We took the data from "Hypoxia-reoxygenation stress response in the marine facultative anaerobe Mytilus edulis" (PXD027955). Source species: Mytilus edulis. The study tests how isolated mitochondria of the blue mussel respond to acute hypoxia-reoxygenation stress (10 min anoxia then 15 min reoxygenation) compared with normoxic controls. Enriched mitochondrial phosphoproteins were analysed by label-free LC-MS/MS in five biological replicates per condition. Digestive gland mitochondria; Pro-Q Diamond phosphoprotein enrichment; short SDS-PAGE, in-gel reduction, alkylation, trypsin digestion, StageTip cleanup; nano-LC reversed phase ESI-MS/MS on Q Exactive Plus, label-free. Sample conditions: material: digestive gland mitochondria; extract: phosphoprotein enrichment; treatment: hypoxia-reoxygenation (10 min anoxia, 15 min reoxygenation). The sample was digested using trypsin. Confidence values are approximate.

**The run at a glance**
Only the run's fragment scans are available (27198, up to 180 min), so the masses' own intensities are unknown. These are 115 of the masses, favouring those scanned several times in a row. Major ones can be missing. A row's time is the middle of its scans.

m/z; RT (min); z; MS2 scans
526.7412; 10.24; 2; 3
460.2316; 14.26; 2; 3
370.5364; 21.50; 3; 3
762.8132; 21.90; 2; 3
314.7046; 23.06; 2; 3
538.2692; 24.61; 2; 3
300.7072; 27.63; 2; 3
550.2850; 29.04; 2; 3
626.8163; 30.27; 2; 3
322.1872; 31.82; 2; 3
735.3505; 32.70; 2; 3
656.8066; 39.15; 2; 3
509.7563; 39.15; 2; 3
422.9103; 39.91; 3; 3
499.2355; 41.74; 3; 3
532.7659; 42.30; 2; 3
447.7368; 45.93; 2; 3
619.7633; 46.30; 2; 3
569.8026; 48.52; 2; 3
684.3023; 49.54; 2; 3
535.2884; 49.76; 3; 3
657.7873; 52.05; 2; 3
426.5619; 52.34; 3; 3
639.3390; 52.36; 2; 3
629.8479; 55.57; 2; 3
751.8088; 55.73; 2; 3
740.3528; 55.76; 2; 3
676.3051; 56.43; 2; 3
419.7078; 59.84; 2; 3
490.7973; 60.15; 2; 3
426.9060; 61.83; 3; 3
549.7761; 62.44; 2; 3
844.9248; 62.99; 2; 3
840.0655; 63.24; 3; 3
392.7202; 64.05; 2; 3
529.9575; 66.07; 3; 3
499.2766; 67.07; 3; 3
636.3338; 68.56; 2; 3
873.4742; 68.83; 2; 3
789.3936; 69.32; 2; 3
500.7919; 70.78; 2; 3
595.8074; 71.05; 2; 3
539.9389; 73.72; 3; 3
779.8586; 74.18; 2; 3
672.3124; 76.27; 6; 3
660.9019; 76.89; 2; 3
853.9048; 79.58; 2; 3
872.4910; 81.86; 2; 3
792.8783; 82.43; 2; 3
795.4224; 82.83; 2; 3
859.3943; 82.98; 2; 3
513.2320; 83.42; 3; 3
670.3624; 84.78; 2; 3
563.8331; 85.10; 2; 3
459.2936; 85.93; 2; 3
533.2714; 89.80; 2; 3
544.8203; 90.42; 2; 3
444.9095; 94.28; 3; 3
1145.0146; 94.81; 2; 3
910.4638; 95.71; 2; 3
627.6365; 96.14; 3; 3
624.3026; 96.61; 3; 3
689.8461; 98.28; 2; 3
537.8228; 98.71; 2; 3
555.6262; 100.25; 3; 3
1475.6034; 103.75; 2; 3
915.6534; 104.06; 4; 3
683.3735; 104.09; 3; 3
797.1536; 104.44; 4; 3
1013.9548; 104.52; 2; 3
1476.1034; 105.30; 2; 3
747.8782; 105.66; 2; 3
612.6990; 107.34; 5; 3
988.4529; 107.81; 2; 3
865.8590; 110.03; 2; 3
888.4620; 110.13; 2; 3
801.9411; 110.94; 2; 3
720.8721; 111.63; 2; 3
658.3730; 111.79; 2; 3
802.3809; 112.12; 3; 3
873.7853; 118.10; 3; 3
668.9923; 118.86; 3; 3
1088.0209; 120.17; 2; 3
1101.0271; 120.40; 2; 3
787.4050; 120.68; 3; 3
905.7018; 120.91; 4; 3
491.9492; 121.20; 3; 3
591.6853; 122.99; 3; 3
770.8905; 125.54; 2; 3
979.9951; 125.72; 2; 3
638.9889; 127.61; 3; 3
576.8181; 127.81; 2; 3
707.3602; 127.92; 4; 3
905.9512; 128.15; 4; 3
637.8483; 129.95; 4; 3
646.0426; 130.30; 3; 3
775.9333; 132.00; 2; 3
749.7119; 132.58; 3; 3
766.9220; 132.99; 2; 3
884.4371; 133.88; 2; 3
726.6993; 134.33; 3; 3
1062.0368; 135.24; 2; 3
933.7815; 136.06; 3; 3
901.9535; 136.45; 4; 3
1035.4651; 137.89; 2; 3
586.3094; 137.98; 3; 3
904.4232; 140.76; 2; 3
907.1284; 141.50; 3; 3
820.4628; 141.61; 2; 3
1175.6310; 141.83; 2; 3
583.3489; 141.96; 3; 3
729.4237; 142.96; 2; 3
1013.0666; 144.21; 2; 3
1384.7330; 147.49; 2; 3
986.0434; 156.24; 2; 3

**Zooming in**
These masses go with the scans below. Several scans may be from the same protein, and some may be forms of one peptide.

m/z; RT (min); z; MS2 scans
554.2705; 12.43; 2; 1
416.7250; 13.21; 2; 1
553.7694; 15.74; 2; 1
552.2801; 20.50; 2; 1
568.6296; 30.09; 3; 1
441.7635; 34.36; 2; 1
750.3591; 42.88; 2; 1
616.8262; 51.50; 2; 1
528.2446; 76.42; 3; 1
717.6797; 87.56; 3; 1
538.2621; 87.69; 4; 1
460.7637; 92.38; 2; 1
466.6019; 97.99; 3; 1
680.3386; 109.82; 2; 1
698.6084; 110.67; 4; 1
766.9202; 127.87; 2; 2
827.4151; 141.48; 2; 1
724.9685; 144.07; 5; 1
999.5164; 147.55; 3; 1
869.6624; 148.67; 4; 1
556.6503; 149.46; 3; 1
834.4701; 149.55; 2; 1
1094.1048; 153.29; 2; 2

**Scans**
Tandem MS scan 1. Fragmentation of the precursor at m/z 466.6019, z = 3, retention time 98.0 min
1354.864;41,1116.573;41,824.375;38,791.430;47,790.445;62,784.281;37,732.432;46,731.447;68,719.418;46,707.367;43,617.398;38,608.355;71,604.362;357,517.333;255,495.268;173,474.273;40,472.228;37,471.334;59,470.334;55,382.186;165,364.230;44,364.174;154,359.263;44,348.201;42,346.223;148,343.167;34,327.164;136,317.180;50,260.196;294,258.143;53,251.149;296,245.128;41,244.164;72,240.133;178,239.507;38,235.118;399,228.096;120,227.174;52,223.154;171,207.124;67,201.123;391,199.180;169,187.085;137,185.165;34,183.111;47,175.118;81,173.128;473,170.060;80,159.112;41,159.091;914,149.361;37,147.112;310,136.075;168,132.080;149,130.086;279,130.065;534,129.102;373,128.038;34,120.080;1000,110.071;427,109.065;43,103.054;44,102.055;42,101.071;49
Assignments: 147.112 -> y1 +K, 260.196 -> y2 +L, 359.263 -> y3 +V, 517.333 -> y5 +GT, 604.362 -> y6 +S, 790.445 -> y7 +W, 245.128 -> b2 +FP, 382.186 -> b3 +H, 495.268 -> b4 +L, 608.355 -> b5 +L, 129.102 -> y1-H2O, 130.086 -> y1-NH3, 364.174 -> b3-H2O, 173.128 -> TV-CO internal, 183.111 -> TV-H2O internal, 199.180 -> LL-CO internal, 201.123 -> TV internal, 207.124 -> PH-CO internal, 223.154 -> HL-CO internal, 227.174 -> LL internal, 235.118 -> PH internal, 240.133 -> GTV-H2O internal, 251.149 -> HL internal, 258.143 -> GTV internal, 348.201 -> PHL internal, 364.230 -> HLL internal, 110.071 -> H immonium, 120.080 -> F immonium, 159.091 -> W immonium
Proposed sequence: FPHLLWSGTVLK, near certain, 99%
From: PI4KA (MEDL_48710, A0A8S3TXU0)

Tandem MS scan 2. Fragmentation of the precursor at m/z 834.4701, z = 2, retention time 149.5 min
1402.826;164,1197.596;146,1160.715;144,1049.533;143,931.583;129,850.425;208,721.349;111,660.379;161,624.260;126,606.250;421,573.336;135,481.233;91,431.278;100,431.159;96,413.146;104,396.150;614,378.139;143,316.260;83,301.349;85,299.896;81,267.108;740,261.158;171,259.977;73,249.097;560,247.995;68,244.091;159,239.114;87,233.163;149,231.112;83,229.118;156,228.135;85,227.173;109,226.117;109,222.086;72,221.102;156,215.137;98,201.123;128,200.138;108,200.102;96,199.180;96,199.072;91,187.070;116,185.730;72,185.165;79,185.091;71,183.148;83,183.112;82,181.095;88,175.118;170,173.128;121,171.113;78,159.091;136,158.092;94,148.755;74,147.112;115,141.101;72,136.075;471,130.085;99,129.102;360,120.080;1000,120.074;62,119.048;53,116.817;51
Assignments: 147.112 -> y1 +K, 931.583 -> y8, 267.108 -> b2 +EH, 396.150 -> b3 +E, 624.260 -> b5 +LD, 850.425 -> b7 +LL, 1049.533 -> b9 +AQ, 129.102 -> y1-H2O, 130.085 -> y1-NH3, 249.097 -> b2-H2O, 378.139 -> b3-H2O, 606.250 -> b5-H2O, 239.114 -> a2, 199.180 -> LL-CO internal, 200.102 -> AQ internal, 201.123 -> LD-CO internal, 227.173 -> LL internal, 229.118 -> LD internal, 233.163 -> FL-CO internal, 261.158 -> FL internal, 120.080 -> F immonium
Proposed sequence: EHELDLLAQFLLVK, near certain, 99%
From: PI4KA (MEDL_48710, A0A8S3TXU0)

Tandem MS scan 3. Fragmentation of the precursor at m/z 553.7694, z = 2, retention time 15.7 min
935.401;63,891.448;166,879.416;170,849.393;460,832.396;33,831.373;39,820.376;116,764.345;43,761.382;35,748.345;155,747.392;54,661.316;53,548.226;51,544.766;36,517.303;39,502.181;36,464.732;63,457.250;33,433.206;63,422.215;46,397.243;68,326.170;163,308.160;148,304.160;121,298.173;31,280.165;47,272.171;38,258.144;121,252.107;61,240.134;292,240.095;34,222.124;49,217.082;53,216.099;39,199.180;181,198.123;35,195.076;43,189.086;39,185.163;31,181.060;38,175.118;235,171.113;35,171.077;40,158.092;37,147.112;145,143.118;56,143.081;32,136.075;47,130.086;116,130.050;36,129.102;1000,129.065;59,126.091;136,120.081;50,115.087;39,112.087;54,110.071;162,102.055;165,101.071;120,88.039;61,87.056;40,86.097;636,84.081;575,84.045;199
Assignments: 175.118 -> y1 +R, 304.160 -> y2 +E, 433.206 -> y3 +E, 548.226 -> y4 +D, 661.316 -> y5 +L, 748.345 -> y6 +S, 849.393 -> y7 +T, 258.144 -> b2 +EK, 158.092 -> y1-NH3, 240.134 -> b2-H2O, 102.055 -> a1, 544.766 -> prec-H2O 2+, 84.045 -> E-H2O immonium, 84.081 -> K-NH3 immonium, 86.097 -> L/I immonium, 88.039 -> D immonium, 112.087 -> R-NH3 immonium
Proposed sequence: EKTSLDEER, near certain, 99%
From: Large ribosomal subunit protein mL45 (MEDL_25032, A0A8S3RR35)

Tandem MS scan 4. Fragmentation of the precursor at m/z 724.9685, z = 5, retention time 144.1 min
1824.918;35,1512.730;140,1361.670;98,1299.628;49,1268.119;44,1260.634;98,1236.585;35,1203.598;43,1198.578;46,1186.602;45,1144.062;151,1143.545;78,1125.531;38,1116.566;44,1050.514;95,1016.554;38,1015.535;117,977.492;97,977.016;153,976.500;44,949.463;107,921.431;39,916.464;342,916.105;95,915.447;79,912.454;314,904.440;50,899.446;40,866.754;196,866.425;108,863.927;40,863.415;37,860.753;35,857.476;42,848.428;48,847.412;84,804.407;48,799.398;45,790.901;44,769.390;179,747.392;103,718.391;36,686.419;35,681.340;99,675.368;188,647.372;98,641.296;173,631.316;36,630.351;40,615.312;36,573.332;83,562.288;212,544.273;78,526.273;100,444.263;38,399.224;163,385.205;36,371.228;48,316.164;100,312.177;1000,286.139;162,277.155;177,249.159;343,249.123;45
Assignments: 312.177 -> y2 +HR, 526.273 -> y4 +VD, 641.296 -> y5 +D, 769.390 -> y6 +K, 385.205 -> y6 2+, 916.464 -> y7 +F, 1015.535 -> y8 +V, 1116.566 -> y9 +T, 1203.598 -> y10 +S, 1260.634 -> y11 +G, 1361.670 -> y12 +T, 681.340 -> y12 2+, 863.927 -> y15 2+ +FAF, 912.454 -> y16 2+ +P, 976.500 -> y17 2+ +K, 804.407 -> y22 3+, 847.412 -> y23 3+ +E, 866.425 -> y24 3+ +G, 915.447 -> y25 3+ +F, 277.155 -> b2 +YL, 562.288 -> b5 +LGD, 675.368 -> b6 +I, 899.446 -> y7-NH3, 1186.602 -> y10-NH3, 544.273 -> b5-H2O, 857.476 -> b8-H2O, 249.159 -> a2, 647.372 -> a6, 249.123 -> TF internal, 286.139 -> LGD internal, 316.164 -> PFA internal, 399.224 -> LLGD internal, 866.754 -> y24 3+ isotope
Proposed sequence: YLLGDIVTFGEGDSSIKPFAFTGSTVFKDVDHR picked at isotope +2, near certain, 99%
From: Uncharacterized protein (MEDL_18151, A0A8S3R3D8)

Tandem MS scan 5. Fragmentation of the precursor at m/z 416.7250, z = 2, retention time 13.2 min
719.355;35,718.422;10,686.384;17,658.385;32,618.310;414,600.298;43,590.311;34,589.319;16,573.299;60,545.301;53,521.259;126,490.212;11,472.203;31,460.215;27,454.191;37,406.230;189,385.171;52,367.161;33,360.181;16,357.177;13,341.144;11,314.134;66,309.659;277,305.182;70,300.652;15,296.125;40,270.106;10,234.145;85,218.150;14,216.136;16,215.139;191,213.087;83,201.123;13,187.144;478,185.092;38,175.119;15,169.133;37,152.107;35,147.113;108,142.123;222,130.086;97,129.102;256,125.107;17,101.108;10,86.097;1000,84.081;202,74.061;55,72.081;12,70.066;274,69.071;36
Assignments: 147.113 -> y1 +K, 234.145 -> y2 +S, 305.182 -> y3 +A, 406.230 -> y4 +T, 521.259 -> y5 +D, 618.310 -> y6 +P, 309.659 -> y6 2+, 719.355 -> y7 +T, 360.181 -> y7 2+, 215.139 -> b2 +IT, 129.102 -> y1-H2O, 130.086 -> y1-NH3, 216.136 -> y2-H2O, 600.298 -> y6-H2O, 300.652 -> y6-H2O 2+, 187.144 -> a2, 185.092 -> PD-CO internal, 213.087 -> PD internal, 296.125 -> TPD-H2O internal, 314.134 -> TPD internal, 385.171 -> PDTA internal, 472.203 -> PDTAS internal, 70.066 -> P immonium, 74.061 -> T immonium, 84.081 -> K-NH3 immonium, 86.097 -> L/I immonium, 101.108 -> K immonium
Proposed sequence: ITPDTASK, near certain, 99%
From: Uncharacterized protein (MEDL_18151, A0A8S3R3D8)

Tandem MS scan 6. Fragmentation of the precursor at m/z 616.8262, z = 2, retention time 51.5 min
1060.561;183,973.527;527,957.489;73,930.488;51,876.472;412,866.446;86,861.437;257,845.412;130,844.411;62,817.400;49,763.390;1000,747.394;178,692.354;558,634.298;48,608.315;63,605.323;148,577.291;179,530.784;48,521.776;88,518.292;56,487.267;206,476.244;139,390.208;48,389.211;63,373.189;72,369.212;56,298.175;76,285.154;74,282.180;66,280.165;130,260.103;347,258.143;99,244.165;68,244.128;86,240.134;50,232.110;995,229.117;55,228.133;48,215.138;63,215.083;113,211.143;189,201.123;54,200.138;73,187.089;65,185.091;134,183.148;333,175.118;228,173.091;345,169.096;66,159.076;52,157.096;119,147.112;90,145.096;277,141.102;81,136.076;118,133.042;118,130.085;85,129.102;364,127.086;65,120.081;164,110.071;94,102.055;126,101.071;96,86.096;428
Assignments: 175.118 -> y1 +R, 518.292 -> y4 +TLE, 605.323 -> y5 +S, 692.354 -> y6 +S, 763.390 -> y7 +A, 876.472 -> y8 +L, 973.527 -> y9 +P, 487.267 -> y9 2+, 1060.561 -> y10 +S, 530.784 -> y10 2+, 173.091 -> b2 +TA, 521.776 -> y10-H2O 2+, 145.096 -> a2, 608.315 -> prec-NH3 2+, 157.096 -> SP-CO internal, 159.076 -> AS internal, 183.148 -> PL-CO internal, 185.091 -> SP internal, 211.143 -> PL internal, 215.138 -> TL internal, 280.165 -> SPL-H2O internal, 282.180 -> PLA internal, 298.175 -> SPL internal, 369.212 -> ASPL internal, 86.096 -> L/I immonium, 102.055 -> E immonium
Proposed sequence: TASPLASSTLER, near certain, 99%
From: PI4KA (MEDL_48710, A0A8S3TXU0)

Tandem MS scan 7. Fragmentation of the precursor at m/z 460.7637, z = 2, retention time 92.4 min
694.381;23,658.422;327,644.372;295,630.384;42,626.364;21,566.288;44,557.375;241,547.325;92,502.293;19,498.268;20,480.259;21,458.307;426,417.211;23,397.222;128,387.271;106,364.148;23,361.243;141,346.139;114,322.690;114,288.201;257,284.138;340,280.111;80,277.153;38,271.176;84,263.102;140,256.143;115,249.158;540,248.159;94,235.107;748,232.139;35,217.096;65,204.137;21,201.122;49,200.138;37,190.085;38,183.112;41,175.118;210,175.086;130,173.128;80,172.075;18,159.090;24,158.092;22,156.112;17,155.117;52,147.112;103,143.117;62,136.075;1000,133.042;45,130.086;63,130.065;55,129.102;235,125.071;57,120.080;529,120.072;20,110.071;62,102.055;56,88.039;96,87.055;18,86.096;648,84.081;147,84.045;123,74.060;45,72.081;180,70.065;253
Assignments: 175.118 -> y1 +R, 288.201 -> y2 +L, 387.271 -> y3 +V, 458.307 -> y4 +A, 557.375 -> y5 +V, 658.422 -> y6 +T, 263.102 -> b2 +DF, 364.148 -> b3 +T, 158.092 -> y1-NH3, 271.176 -> y2-NH3, 346.139 -> b3-H2O, 88.039 -> a1, 235.107 -> a2, 173.128 -> TV-CO internal, 183.112 -> TV-H2O internal, 201.122 -> TV internal, 72.081 -> V immonium, 74.060 -> T immonium, 86.096 -> L/I immonium, 120.080 -> F immonium
Proposed sequence: DFTVAVLR, near certain, 99%
From: PRKAR (MEDL_40463, A0A8S3T1H3)

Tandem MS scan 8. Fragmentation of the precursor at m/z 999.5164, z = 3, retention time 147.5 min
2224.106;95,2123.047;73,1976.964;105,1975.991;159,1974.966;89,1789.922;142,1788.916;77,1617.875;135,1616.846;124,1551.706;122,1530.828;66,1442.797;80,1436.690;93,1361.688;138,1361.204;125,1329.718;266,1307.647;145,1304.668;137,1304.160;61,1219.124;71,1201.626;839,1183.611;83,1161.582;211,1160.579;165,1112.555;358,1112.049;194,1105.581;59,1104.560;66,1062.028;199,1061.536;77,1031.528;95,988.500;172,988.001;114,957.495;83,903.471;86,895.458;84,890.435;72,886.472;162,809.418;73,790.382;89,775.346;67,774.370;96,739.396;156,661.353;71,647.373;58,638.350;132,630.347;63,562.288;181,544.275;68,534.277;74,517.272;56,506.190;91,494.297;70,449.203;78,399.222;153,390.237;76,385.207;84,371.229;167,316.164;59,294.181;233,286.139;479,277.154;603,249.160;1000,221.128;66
Assignments: 294.181 -> y2 +FK, 494.297 -> y4 +TV, 638.350 -> y6 +GS, 739.396 -> y7 +T, 886.472 -> y8 +F, 957.495 -> y9 +A, 1104.560 -> y10 +F, 1201.626 -> y11 +P, 1329.718 -> y12 +K, 1442.797 -> y13 +I, 1616.846 -> y15 +SS, 1788.916 -> y17 +GD, 1974.966 -> y19 +GE, 988.001 -> y19 2+, 1061.536 -> y20 2+ +F, 1112.049 -> y21 2+ +T, 1161.582 -> y22 2+ +V, 1304.160 -> y25 2+ +GDI, 277.154 -> b2 +YL, 390.237 -> b3 +L, 562.288 -> b5 +GD, 1183.611 -> y11-H2O, 544.275 -> b5-H2O, 249.160 -> a2, 286.139 -> LGD internal, 316.164 -> PFA internal, 385.207 -> GDIV internal, 399.222 -> LLGD internal, 988.500 -> y19 2+ isotope, 1112.555 -> y21 2+ isotope, 1304.668 -> y25 2+ isotope, 1789.922 -> y17 isotope
Proposed sequence: YLLGDIVTFGEGDSSIKPFAFTGSTVFK, near certain, 99%
From: Uncharacterized protein (MEDL_18151, A0A8S3R3D8)

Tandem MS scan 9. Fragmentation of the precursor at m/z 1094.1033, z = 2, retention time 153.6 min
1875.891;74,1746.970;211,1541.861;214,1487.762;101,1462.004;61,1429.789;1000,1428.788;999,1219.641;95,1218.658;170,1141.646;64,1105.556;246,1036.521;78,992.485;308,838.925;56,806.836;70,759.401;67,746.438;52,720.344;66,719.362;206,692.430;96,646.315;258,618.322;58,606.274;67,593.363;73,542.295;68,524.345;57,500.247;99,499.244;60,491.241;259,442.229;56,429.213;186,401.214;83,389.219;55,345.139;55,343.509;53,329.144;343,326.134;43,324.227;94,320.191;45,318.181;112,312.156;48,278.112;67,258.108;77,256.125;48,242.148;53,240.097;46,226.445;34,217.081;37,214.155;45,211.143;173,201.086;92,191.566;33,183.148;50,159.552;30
Assignments: 491.241 -> y5, 606.274 -> y6 +D, 719.362 -> y7 +L, 992.485 -> y10 +SSV, 1105.556 -> y11 +L, 1218.658 -> y12 +I, 1428.788 -> y14 +PI, 1541.861 -> y15 +L, 201.086 -> b2 +AE, 329.144 -> b3 +Q, 442.229 -> b4 +L, 499.244 -> b5 +G, 646.315 -> b6 +F, 759.401 -> b7 +L, 618.322 -> a6, 183.148 -> LP-CO internal, 211.143 -> LP internal, 214.155 -> QL-CO internal, 240.097 -> EQ-H2O internal, 242.148 -> QL internal, 258.108 -> EQ internal, 318.181 -> LGF internal, 324.227 -> LPI internal, 345.139 -> GEAS internal, 524.345 -> PIILS internal, 1429.789 -> y14 isotope
Proposed sequence: AEQLGFLPIILSSVLDGEASK, near certain, 99%
From: Gck (MEDL_62186, A0A8S3V1R3)

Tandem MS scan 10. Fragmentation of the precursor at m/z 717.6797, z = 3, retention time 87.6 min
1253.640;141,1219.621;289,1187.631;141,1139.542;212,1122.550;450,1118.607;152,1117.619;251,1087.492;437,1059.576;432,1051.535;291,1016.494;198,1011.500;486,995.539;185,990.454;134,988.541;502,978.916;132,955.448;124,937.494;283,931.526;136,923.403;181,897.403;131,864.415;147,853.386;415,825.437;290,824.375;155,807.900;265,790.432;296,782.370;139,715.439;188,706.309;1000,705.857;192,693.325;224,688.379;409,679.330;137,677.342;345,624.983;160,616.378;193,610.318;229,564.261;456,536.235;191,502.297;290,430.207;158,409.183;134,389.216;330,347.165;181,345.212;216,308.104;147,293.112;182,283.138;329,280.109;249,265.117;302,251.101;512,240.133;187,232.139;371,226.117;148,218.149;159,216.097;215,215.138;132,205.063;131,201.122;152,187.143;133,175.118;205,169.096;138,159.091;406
Assignments: 218.149 -> y2 +AK, 389.216 -> y4 +GN, 502.297 -> y5 +L, 688.379 -> y6 +W, 825.437 -> y7 +H, 1011.500 -> y9 +GE, 677.342 -> y12 2+ +TLQ, 705.857 -> y13 2+ +G, 807.900 -> y15 2+ +GF, 536.235 -> b4, 1139.542 -> b10, 201.122 -> y2-NH3, 1122.550 -> y10-NH3, 251.101 -> a2, 159.091 -> W immonium
Proposed sequence: DYKEGFGTLQGEHWLGNAK picked at isotope +1, near certain, 99%
From: Fibrinogen-related protein 2 (E7CIB4)

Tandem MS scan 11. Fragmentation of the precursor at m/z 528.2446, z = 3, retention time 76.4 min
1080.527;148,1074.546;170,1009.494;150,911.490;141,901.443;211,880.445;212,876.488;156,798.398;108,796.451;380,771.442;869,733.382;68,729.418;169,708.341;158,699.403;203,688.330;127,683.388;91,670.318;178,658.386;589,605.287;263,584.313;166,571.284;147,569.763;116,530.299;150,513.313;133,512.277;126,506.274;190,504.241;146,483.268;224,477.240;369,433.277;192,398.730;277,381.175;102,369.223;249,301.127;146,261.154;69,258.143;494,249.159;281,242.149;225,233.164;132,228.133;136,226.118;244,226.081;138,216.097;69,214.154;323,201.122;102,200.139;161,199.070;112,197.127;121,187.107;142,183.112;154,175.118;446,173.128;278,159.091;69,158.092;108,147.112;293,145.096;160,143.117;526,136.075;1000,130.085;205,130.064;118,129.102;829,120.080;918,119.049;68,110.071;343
Assignments: 147.112 -> y1 +K, 261.154 -> y2 +N, 571.284 -> y4 +YF, 708.341 -> y5 +H, 569.763 -> y9 2+, 129.102 -> y1-H2O, 130.085 -> y1-NH3, 226.081 -> b2-H2O, 216.097 -> a2, 110.071 -> H immonium, 120.080 -> F immonium, 136.075 -> Y immonium
Proposed sequence: ENTVDDTVHYFNK picked at isotope +1, very likely, 85% / none of these, long shot, 15%
From: PI4KA (MEDL_48710, A0A8S3TXU0)

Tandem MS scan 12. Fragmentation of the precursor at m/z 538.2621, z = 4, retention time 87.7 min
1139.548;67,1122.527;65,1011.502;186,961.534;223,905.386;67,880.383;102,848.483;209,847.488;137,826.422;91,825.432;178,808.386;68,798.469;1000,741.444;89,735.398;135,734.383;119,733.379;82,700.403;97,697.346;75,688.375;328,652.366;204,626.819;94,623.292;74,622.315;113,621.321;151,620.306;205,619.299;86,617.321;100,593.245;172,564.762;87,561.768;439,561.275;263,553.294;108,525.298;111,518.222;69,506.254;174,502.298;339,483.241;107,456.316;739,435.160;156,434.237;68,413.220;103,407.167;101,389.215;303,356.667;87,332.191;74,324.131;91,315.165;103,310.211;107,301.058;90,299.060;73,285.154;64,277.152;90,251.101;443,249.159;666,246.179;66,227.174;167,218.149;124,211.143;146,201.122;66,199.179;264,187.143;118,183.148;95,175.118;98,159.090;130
Assignments: 218.149 -> y2 +AK, 332.191 -> y3 +N, 389.215 -> y4 +G, 502.298 -> y5 +L, 688.375 -> y6 +W, 825.432 -> y7 +H, 413.220 -> y7 2+, 1011.502 -> y9 +GE, 506.254 -> y9 2+, 626.819 -> y11 2+ +LQ, 593.245 -> b5, 1139.548 -> b10, 201.122 -> y2-NH3, 315.165 -> y3-NH3, 697.346 -> y13-NH3 2+, 518.222 -> b4-H2O, 880.383 -> b8-H2O, 561.275 -> b10-H2O 2+, 251.101 -> a2, 285.154 -> LGN internal, 324.131 -> GEH internal, 159.090 -> W immonium
Proposed sequence: DYKEGFGTLQGEHWLGNAK, near certain, 99%
From: Fibrinogen-related protein 2 (E7CIB4)
Probable second peptide in the scan: LYGGLDPLVK [z=2] - 246.179 -> y2, 277.152 -> b2, 456.316 -> y4, 741.444 -> y7, 798.469 -> y8, 961.534 -> y9

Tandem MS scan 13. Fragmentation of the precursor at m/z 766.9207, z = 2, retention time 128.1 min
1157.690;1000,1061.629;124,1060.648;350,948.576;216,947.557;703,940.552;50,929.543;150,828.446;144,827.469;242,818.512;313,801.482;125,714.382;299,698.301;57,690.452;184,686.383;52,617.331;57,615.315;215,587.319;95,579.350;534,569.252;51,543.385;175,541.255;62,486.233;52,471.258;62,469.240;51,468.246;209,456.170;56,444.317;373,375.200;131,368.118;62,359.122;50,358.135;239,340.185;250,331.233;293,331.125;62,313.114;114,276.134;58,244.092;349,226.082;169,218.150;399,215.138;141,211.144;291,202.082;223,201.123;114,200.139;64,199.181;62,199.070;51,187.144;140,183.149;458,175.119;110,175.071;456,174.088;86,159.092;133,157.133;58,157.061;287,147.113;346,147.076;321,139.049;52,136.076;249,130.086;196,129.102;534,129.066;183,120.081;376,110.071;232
Assignments: 147.113 -> y1 +K, 218.150 -> y2 +A, 331.233 -> y3 +L, 444.317 -> y4 +L, 543.385 -> y5 +V, 690.452 -> y6 +F, 818.512 -> y7 +Q, 947.557 -> y8 +E, 1060.648 -> y9 +L, 1157.690 -> y10 +P, 579.350 -> y10 2+, 175.071 -> b2 +SS, 129.102 -> y1-H2O, 130.086 -> y1-NH3, 200.139 -> y2-H2O, 201.123 -> y2-NH3, 801.482 -> y7-NH3, 929.543 -> y8-H2O, 157.061 -> b2-H2O, 244.092 -> b3-H2O, 358.135 -> b4-H2O, 359.122 -> b4-NH3, 456.170 -> b5-NH3, 569.252 -> b6-NH3, 698.301 -> b7-NH3, 147.076 -> a2, 174.088 -> SN-CO internal, 183.149 -> PL-CO internal, 202.082 -> SN internal, 211.144 -> PL internal, 276.134 -> QF internal, 340.185 -> PLE internal, 375.200 -> QFV internal, 468.246 -> PLEQ internal, 615.315 -> PLEQF internal, 714.382 -> PLEQFV internal, 120.081 -> F immonium
Proposed sequence: SSSNPLEQFVLLAK, near certain, 99%
From: COPS7 (MEDL_60565, A0A8S3UTK1)

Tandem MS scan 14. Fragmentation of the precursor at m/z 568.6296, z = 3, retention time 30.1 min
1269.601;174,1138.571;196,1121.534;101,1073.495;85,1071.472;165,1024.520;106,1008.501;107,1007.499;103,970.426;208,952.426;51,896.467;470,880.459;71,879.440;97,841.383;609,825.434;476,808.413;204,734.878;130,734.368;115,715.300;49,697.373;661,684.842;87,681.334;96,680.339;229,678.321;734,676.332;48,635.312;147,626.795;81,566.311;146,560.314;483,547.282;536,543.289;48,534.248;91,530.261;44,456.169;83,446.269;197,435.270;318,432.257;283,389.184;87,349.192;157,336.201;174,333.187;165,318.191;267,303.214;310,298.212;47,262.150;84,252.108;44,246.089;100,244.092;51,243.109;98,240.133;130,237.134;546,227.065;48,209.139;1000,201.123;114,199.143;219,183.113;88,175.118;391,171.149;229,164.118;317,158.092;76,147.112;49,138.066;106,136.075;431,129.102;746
Assignments: 175.118 -> y1 +R, 262.150 -> y2 +S, 333.187 -> y3 +A, 446.269 -> y4 +L, 560.314 -> y5 +N, 697.373 -> y6 +H, 349.192 -> y6 2+, 825.434 -> y7 +Q, 896.467 -> y8 +A, 1024.520 -> y9 +Q, 1138.571 -> y10 +N, 1269.601 -> y11 +M, 635.312 -> y11 2+, 684.842 -> y12 2+ +V, 734.368 -> y13 2+ +V, 237.134 -> b2 +HV, 336.201 -> b3 +V, 435.270 -> b4 +V, 566.311 -> b5 +M, 808.413 -> b7 +NQ, 879.440 -> b8 +A, 1007.499 -> b9 +Q, 158.092 -> y1-NH3, 543.289 -> y5-NH3, 680.339 -> y6-NH3, 1121.534 -> y10-NH3, 626.795 -> y11-NH3 2+, 676.332 -> y12-NH3 2+, 318.191 -> b3-H2O, 209.139 -> a2, 171.149 -> VV-CO internal, 199.143 -> VV internal, 243.109 -> NQ internal, 246.089 -> MN internal, 252.108 -> HN internal, 298.212 -> VVV internal, 1008.501 -> b9 isotope
Proposed sequence: HVVVMNQAQHNLASR, near certain, 99%
From: PIEZO1_2 (MEDL_60179, A0A8S3US26)

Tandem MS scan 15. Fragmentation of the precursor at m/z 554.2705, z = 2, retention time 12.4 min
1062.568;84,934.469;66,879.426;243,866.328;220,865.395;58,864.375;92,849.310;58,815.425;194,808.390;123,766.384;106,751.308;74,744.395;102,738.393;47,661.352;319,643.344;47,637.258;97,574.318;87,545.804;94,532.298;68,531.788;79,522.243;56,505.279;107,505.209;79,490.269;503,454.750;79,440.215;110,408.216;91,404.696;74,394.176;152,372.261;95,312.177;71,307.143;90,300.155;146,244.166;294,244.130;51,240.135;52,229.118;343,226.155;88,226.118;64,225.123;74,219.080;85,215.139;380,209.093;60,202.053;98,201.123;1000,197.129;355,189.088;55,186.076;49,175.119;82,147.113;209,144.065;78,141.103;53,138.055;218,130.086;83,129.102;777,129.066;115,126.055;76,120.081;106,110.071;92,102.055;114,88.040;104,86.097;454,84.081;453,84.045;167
Assignments: 147.113 -> y1 +K, 244.166 -> y2 +P, 372.261 -> y3 +K, 574.318 -> y5 +SD, 661.352 -> y6 +S, 808.390 -> y7 +M[Oxidation], 404.696 -> y7 2+, 879.426 -> y8 +A, 440.215 -> y8 2+, 229.118 -> b2 +DI, 300.155 -> b3 +A, 864.375 -> b8, 129.102 -> y1-H2O, 130.086 -> y1-NH3, 226.155 -> y2-H2O, 643.344 -> y6-H2O, 815.425 -> y8-CH4SO, 408.216 -> y8-CH4SO 2+, 88.040 -> a1, 201.123 -> a2, 84.081 -> K-NH3 immonium, 86.097 -> L/I immonium
Proposed sequence: DIAM[Oxidation]SSDKPK, near certain, 99%
From: COPS7 (MEDL_60565, A0A8S3UTK1)

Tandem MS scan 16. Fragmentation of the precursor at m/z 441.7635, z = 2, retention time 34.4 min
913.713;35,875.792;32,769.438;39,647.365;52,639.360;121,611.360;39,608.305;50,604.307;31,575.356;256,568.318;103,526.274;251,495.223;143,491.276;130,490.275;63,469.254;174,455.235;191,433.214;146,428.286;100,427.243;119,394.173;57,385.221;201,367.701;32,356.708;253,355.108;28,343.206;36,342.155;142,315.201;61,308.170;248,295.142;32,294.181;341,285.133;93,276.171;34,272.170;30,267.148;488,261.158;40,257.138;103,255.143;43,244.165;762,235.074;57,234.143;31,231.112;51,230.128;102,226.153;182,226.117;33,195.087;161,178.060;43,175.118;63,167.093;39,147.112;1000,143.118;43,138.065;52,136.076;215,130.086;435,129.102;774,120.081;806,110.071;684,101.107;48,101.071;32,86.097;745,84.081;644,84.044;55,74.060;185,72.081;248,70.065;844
Assignments: 147.112 -> y1 +K, 244.165 -> y2 +P, 315.201 -> y3 +A, 428.286 -> y4 +L, 575.356 -> y5 +F, 356.708 -> y6 2+ +H, 769.438 -> y7 +G, 385.221 -> y7 2+, 308.170 -> b3 +LGH, 455.235 -> b4 +F, 568.318 -> b5 +L, 639.360 -> b6 +A, 129.102 -> y1-H2O, 130.086 -> y1-NH3, 226.153 -> y2-H2O, 143.118 -> a2, 427.243 -> a4, 611.360 -> a6, 167.093 -> GH-CO internal, 195.087 -> GH internal, 257.138 -> HF-CO internal, 261.158 -> FL internal, 285.133 -> HF internal, 342.155 -> GHF internal, 469.254 -> HFLA internal, 70.065 -> P immonium, 84.081 -> K-NH3 immonium, 86.097 -> L/I immonium, 101.107 -> K immonium, 110.071 -> H immonium, 120.081 -> F immonium
Proposed sequence: LGHFLAPK, near certain, 99%
From: IQGAP1 (MEDL_1903, A0A8S3PRI4)

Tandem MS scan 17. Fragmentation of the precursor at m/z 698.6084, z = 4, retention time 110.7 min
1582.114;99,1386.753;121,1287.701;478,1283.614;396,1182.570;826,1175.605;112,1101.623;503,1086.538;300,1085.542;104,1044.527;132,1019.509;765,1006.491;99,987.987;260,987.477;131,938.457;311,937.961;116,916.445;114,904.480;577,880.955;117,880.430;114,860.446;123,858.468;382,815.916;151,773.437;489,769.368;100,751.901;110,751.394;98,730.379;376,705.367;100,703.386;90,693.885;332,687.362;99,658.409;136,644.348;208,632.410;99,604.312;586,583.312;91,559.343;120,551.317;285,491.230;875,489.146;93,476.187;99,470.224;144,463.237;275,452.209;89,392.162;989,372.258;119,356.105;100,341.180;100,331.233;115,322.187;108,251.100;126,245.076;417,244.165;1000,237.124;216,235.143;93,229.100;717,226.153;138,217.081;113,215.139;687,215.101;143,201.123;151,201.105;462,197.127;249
Assignments: 244.165 -> y2 +PK, 372.258 -> y3 +K, 632.410 -> y5 +IF, 1101.623 -> y9, 551.317 -> y9 2+, 1287.701 -> y11 +GE, 644.348 -> y11 2+, 1386.753 -> y12 +V, 693.885 -> y12 2+, 751.394 -> y13 2+ +D, 815.916 -> y14 2+ +E, 880.430 -> y15 2+ +E, 937.961 -> y16 2+ +D, 987.477 -> y17 2+ +V, 215.139 -> b2 +TI, 705.367 -> b6, 226.153 -> y2-H2O, 197.127 -> b2-H2O, 687.362 -> b6-H2O, 341.180 -> PDK internal, 392.162 -> PMY internal, 470.224 -> EPDK internal, 489.146 -> DEED internal, 491.230 -> PMYV internal, 604.312 -> PMYVI internal, 703.386 -> PMYVIV internal, 730.379 -> PDKEIF internal, 751.901 -> y13 2+ isotope, 987.987 -> y17 2+ isotope
Proposed sequence: TIPMYVIVDEEDVGEPDKEIFKPK, near certain, 99%
From: PRKAR (MEDL_40463, A0A8S3T1H3)

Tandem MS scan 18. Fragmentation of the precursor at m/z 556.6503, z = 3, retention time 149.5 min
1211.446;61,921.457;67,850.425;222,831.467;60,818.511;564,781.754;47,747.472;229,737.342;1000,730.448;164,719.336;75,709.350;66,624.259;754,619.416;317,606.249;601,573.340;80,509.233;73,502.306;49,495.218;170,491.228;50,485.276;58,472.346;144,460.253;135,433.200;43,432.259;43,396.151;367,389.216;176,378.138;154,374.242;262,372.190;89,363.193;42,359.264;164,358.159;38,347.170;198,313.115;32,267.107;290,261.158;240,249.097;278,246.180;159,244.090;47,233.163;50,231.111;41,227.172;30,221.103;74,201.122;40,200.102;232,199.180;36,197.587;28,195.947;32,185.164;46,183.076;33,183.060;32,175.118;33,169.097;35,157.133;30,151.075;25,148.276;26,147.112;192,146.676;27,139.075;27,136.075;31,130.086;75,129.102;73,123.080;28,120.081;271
Same neutral mass as scan 2, in a different charge state and at about the same time. The peaks in common include that scan's b2, b3, b5, b7 and y1.
Assignments: 147.112 -> y1 +K, 246.180 -> y2 +V, 359.264 -> y3 +L, 472.346 -> y4 +L, 619.416 -> y5 +F, 747.472 -> y6 +Q, 374.242 -> y6 2+, 818.511 -> y7 +A, 267.107 -> b2 +EH, 396.151 -> b3 +E, 509.233 -> b4 +L, 624.259 -> b5 +D, 737.342 -> b6 +L, 850.425 -> b7 +L, 921.457 -> b8 +A, 129.102 -> y1-H2O, 130.086 -> y1-NH3, 730.448 -> y6-NH3, 249.097 -> b2-H2O, 378.138 -> b3-H2O, 491.228 -> b4-H2O, 606.249 -> b5-H2O, 719.336 -> b6-H2O, 709.350 -> a6, 200.102 -> AQ internal, 233.163 -> FL-CO internal, 261.158 -> FL internal, 347.170 -> AQF internal, 358.159 -> ELD internal, 389.216 -> QFL internal, 460.253 -> LAQF internal, 495.218 -> HELD internal, 120.081 -> F immonium
Proposed sequence: EHELDLLAQFLLVK, near certain, 99%
From: PI4KA (MEDL_48710, A0A8S3TXU0)

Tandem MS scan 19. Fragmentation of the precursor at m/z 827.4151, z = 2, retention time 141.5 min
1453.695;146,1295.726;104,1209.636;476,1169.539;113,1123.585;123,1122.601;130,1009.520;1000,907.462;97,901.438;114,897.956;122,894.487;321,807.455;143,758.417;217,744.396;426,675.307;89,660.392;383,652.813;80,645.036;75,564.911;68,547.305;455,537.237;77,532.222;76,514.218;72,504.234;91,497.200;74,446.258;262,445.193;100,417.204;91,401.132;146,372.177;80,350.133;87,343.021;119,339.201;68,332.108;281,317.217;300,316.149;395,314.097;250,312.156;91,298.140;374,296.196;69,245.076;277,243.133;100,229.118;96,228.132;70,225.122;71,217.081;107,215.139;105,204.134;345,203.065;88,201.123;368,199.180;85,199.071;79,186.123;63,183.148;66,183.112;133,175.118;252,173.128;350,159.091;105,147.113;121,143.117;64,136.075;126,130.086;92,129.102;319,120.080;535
Assignments: 147.113 -> y1 +K, 204.134 -> y2 +G, 317.217 -> y3 +L, 446.258 -> y4 +E, 547.305 -> y5 +T, 660.392 -> y6 +L, 807.455 -> y7 +F, 894.487 -> y8 +S, 1009.520 -> y9 +D, 1122.601 -> y10 +L, 1209.636 -> y11 +S, 1453.695 -> y13 +DE, 201.123 -> b2 +LS, 316.149 -> b3 +D, 445.193 -> b4 +E, 532.222 -> b5 +S, 129.102 -> y1-H2O, 130.086 -> y1-NH3, 186.123 -> y2-H2O, 183.112 -> b2-H2O, 298.140 -> b3-H2O, 514.218 -> b5-H2O, 173.128 -> a2, 199.071 -> ES-H2O internal, 203.065 -> SD internal, 215.139 -> LT internal, 217.081 -> ES internal, 225.122 -> EL-H2O internal, 229.118 -> LD internal, 243.133 -> EL internal, 245.076 -> DE internal, 314.097 -> SDE-H2O internal, 332.108 -> SDE internal, 350.133 -> DSF internal, 120.080 -> F immonium
Proposed sequence: LSDESLDSFLTELGK, near certain, 99%
From: Protein FAM91A1 (MEDL_24876, A0A8S3RWP4)

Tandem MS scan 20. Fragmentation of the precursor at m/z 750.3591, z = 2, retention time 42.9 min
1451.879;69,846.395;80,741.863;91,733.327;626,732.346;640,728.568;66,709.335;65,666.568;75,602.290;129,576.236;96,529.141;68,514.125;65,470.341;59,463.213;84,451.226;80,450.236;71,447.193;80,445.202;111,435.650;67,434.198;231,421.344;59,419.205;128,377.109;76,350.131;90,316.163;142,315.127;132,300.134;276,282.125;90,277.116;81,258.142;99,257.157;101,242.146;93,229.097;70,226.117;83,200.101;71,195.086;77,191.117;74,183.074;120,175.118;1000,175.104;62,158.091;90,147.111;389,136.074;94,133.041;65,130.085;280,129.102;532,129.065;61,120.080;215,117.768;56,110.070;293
Assignments: -
Proposed sequence: unassigned

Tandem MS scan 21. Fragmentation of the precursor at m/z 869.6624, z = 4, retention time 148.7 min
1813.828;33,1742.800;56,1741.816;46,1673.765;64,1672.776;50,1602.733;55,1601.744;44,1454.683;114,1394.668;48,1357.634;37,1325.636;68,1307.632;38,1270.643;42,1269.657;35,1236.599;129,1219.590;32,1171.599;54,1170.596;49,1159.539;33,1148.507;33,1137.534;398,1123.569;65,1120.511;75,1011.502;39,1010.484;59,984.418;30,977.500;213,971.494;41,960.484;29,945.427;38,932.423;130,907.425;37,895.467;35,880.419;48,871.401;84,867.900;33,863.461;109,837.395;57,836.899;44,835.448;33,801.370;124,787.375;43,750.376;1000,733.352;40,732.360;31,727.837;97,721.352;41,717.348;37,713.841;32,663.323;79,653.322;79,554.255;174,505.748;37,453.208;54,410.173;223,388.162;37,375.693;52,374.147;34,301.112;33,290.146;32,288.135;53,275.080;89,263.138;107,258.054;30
Assignments: 290.146 -> y2 +DR, 453.208 -> y3 +Y, 554.255 -> y4 +T, 653.322 -> y5 +V, 750.376 -> y6 +P, 375.693 -> y6 2+, 863.461 -> y7 +L, 977.500 -> y8 +N, 1137.534 -> y9 +C[Carbamidomethyl], 1236.599 -> y10 +V, 1307.632 -> y11 +A, 1394.668 -> y12 +S, 733.352 -> y13 2+ +A, 1741.816 -> y15 +EF, 263.138 -> b2 +YV, 410.173 -> b3 +M[Oxidation], 880.419 -> b7, 867.900 -> b15 2+, 932.423 -> b16 2+ +E, 1120.511 -> b20 2+, 732.360 -> y6-H2O, 960.484 -> y8-NH3, 275.080 -> C[Carbamidomethyl]N internal, 374.147 -> VC[Carbamidomethyl]N internal, 388.162 -> C[Carbamidomethyl]NL internal
Proposed sequence: YVM[Oxidation]PPLYSSLHDISDEFASAVC[Carbamidomethyl]NLPVTYDR, near certain, 99%
From: Uncharacterized protein (MEDL_18151, A0A8S3R3D8)

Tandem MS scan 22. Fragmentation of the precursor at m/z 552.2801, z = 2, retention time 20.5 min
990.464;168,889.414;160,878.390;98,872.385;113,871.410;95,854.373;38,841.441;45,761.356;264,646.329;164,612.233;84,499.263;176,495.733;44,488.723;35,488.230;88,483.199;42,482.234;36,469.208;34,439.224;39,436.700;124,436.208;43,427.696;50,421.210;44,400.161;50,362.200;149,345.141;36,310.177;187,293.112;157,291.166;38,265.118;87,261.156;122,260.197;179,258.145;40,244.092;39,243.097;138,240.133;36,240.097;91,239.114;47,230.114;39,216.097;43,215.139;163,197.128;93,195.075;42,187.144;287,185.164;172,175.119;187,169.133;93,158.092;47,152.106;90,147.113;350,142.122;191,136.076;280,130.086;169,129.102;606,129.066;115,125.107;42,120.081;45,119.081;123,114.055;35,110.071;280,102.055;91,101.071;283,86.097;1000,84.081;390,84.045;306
Assignments: 147.113 -> y1 +K, 261.156 -> y2 +N, 362.200 -> y3 +T, 499.263 -> y4 +H, 646.329 -> y5 +F, 761.356 -> y6 +D, 889.414 -> y7 +Q, 990.464 -> y8 +T, 495.733 -> y8 2+, 215.139 -> b2 +LT, 129.102 -> y1-H2O, 130.086 -> y1-NH3, 482.234 -> y4-NH3, 871.410 -> y7-H2O, 872.385 -> y7-NH3, 436.208 -> y7-H2O 2+, 436.700 -> y7-NH3 2+, 197.128 -> b2-H2O, 187.144 -> a2, 216.097 -> TN internal, 230.114 -> TQ internal, 239.114 -> HT internal, 244.092 -> QD internal, 345.141 -> TQD internal, 400.161 -> DFH internal, 84.045 -> Q-NH3 immonium, 84.081 -> K-NH3 immonium, 86.097 -> L/I immonium, 101.071 -> Q immonium, 110.071 -> H immonium, 120.081 -> F immonium
Proposed sequence: LTQDFHTNK, near certain, 99%
From: Small ribosomal subunit protein eS17 (MEDL_10275, A0A8S3QLB0)

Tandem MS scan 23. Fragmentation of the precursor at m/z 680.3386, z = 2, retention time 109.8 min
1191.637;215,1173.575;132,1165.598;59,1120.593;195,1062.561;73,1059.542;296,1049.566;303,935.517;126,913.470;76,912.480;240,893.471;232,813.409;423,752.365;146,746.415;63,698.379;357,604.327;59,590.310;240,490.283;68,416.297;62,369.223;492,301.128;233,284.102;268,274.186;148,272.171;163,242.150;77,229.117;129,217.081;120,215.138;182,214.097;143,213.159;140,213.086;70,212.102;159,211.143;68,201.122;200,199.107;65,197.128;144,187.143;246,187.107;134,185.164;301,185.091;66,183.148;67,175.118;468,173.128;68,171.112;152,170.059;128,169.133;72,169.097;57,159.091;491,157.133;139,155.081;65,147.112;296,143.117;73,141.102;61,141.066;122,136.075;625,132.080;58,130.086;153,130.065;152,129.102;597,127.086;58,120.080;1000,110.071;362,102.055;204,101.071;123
Assignments: 175.118 -> y1 +R, 272.171 -> y2 +P, 369.223 -> y3 +P, 698.379 -> y6 +SIE, 813.409 -> y7 +D, 912.480 -> y8 +V, 1059.542 -> y9 +F, 1173.575 -> y10 +N, 301.128 -> b2 +WN, 284.102 -> b2-NH3, 102.055 -> E immonium, 120.080 -> F immonium, 159.091 -> W immonium
Proposed sequence: WNFVDSIEPPR, near certain, 99%
From: Large ribosomal subunit protein mL45 (MEDL_25032, A0A8S3RR35)
Probable second peptide in the scan: ANDTEFGLAAGVFTNDLKR [z=3] - 416.297 -> y3, 746.415 -> y6, 1049.566 -> y9, 1191.637 -> y11

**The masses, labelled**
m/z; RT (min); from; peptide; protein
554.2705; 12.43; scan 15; DIAM[Oxidation]SSDKPK; COPS7 (A0A8S3UTK1)
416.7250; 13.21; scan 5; ITPDTASK; Uncharacterized protein (A0A8S3R3D8)
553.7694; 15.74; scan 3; EKTSLDEER; Large ribosomal subunit protein mL45 (A0A8S3RR35)
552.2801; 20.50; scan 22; LTQDFHTNK; Small ribosomal subunit protein eS17 (A0A8S3QLB0)
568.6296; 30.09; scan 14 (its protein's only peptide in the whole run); HVVVMNQAQHNLASR; PIEZO1_2 (A0A8S3US26) (rests on one peptide)
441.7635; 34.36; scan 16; LGHFLAPK; IQGAP1 (A0A8S3PRI4)
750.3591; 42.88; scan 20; unassigned; -
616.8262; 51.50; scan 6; TASPLASSTLER; PI4KA (A0A8S3TXU0)
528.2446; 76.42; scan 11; ENTVDDTVHYFNK picked at isotope +1; PI4KA (A0A8S3TXU0)
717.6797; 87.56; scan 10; DYKEGFGTLQGEHWLGNAK picked at isotope +1; Fibrinogen-related protein 2 (E7CIB4)
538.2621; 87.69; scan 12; DYKEGFGTLQGEHWLGNAK; Fibrinogen-related protein 2 (E7CIB4)
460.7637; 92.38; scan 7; DFTVAVLR; PRKAR (A0A8S3T1H3)
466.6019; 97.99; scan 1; FPHLLWSGTVLK; PI4KA (A0A8S3TXU0)
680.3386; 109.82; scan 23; WNFVDSIEPPR; Large ribosomal subunit protein mL45 (A0A8S3RR35)
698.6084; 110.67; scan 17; TIPMYVIVDEEDVGEPDKEIFKPK; PRKAR (A0A8S3T1H3)
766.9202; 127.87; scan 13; SSSNPLEQFVLLAK; COPS7 (A0A8S3UTK1)
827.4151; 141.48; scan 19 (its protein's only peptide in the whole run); LSDESLDSFLTELGK; Protein FAM91A1 (A0A8S3RWP4) (rests on one peptide)
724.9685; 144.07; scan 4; YLLGDIVTFGEGDSSIKPFAFTGSTVFKDVDHR picked at isotope +2; Uncharacterized protein (A0A8S3R3D8)
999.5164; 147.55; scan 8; YLLGDIVTFGEGDSSIKPFAFTGSTVFK; Uncharacterized protein (A0A8S3R3D8)
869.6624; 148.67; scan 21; YVM[Oxidation]PPLYSSLHDISDEFASAVC[Carbamidomethyl]NLPVTYDR; Uncharacterized protein (A0A8S3R3D8)
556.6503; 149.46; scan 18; EHELDLLAQFLLVK; PI4KA (A0A8S3TXU0)
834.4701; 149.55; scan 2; EHELDLLAQFLLVK; PI4KA (A0A8S3TXU0)
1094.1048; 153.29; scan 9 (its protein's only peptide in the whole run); AEQLGFLPIILSSVLDGEASK; Gck (A0A8S3V1R3) (rests on one peptide)

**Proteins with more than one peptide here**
- Scans 1, 2, 6, 11 and 18: 4 peptides of PI4KA (MEDL_48710, A0A8S3TXU0). These scans cover residues 264-276, 1145-1158, 1181-1192 and 1300-1311 of its 1492 residues.
- Scans 3 and 23: 2 peptides of Large ribosomal subunit protein mL45 (MEDL_25032, A0A8S3RR35). These scans cover residues 73-81 and 209-219 of its 329 residues.
- Scans 4, 5, 8 and 21: 4 peptides of Uncharacterized protein (MEDL_18151, A0A8S3R3D8). These scans cover residues 64-71, 100-132 and 154-183 of its 199 residues.
- Scans 7 and 17: 2 peptides of PRKAR (MEDL_40463, A0A8S3T1H3). These scans cover residues 15-22 and 47-70 of its 335 residues.
- Scans 13 and 15: 2 peptides of COPS7 (MEDL_60565, A0A8S3UTK1). These scans cover residues 5-18 and 221-230 of its 248 residues.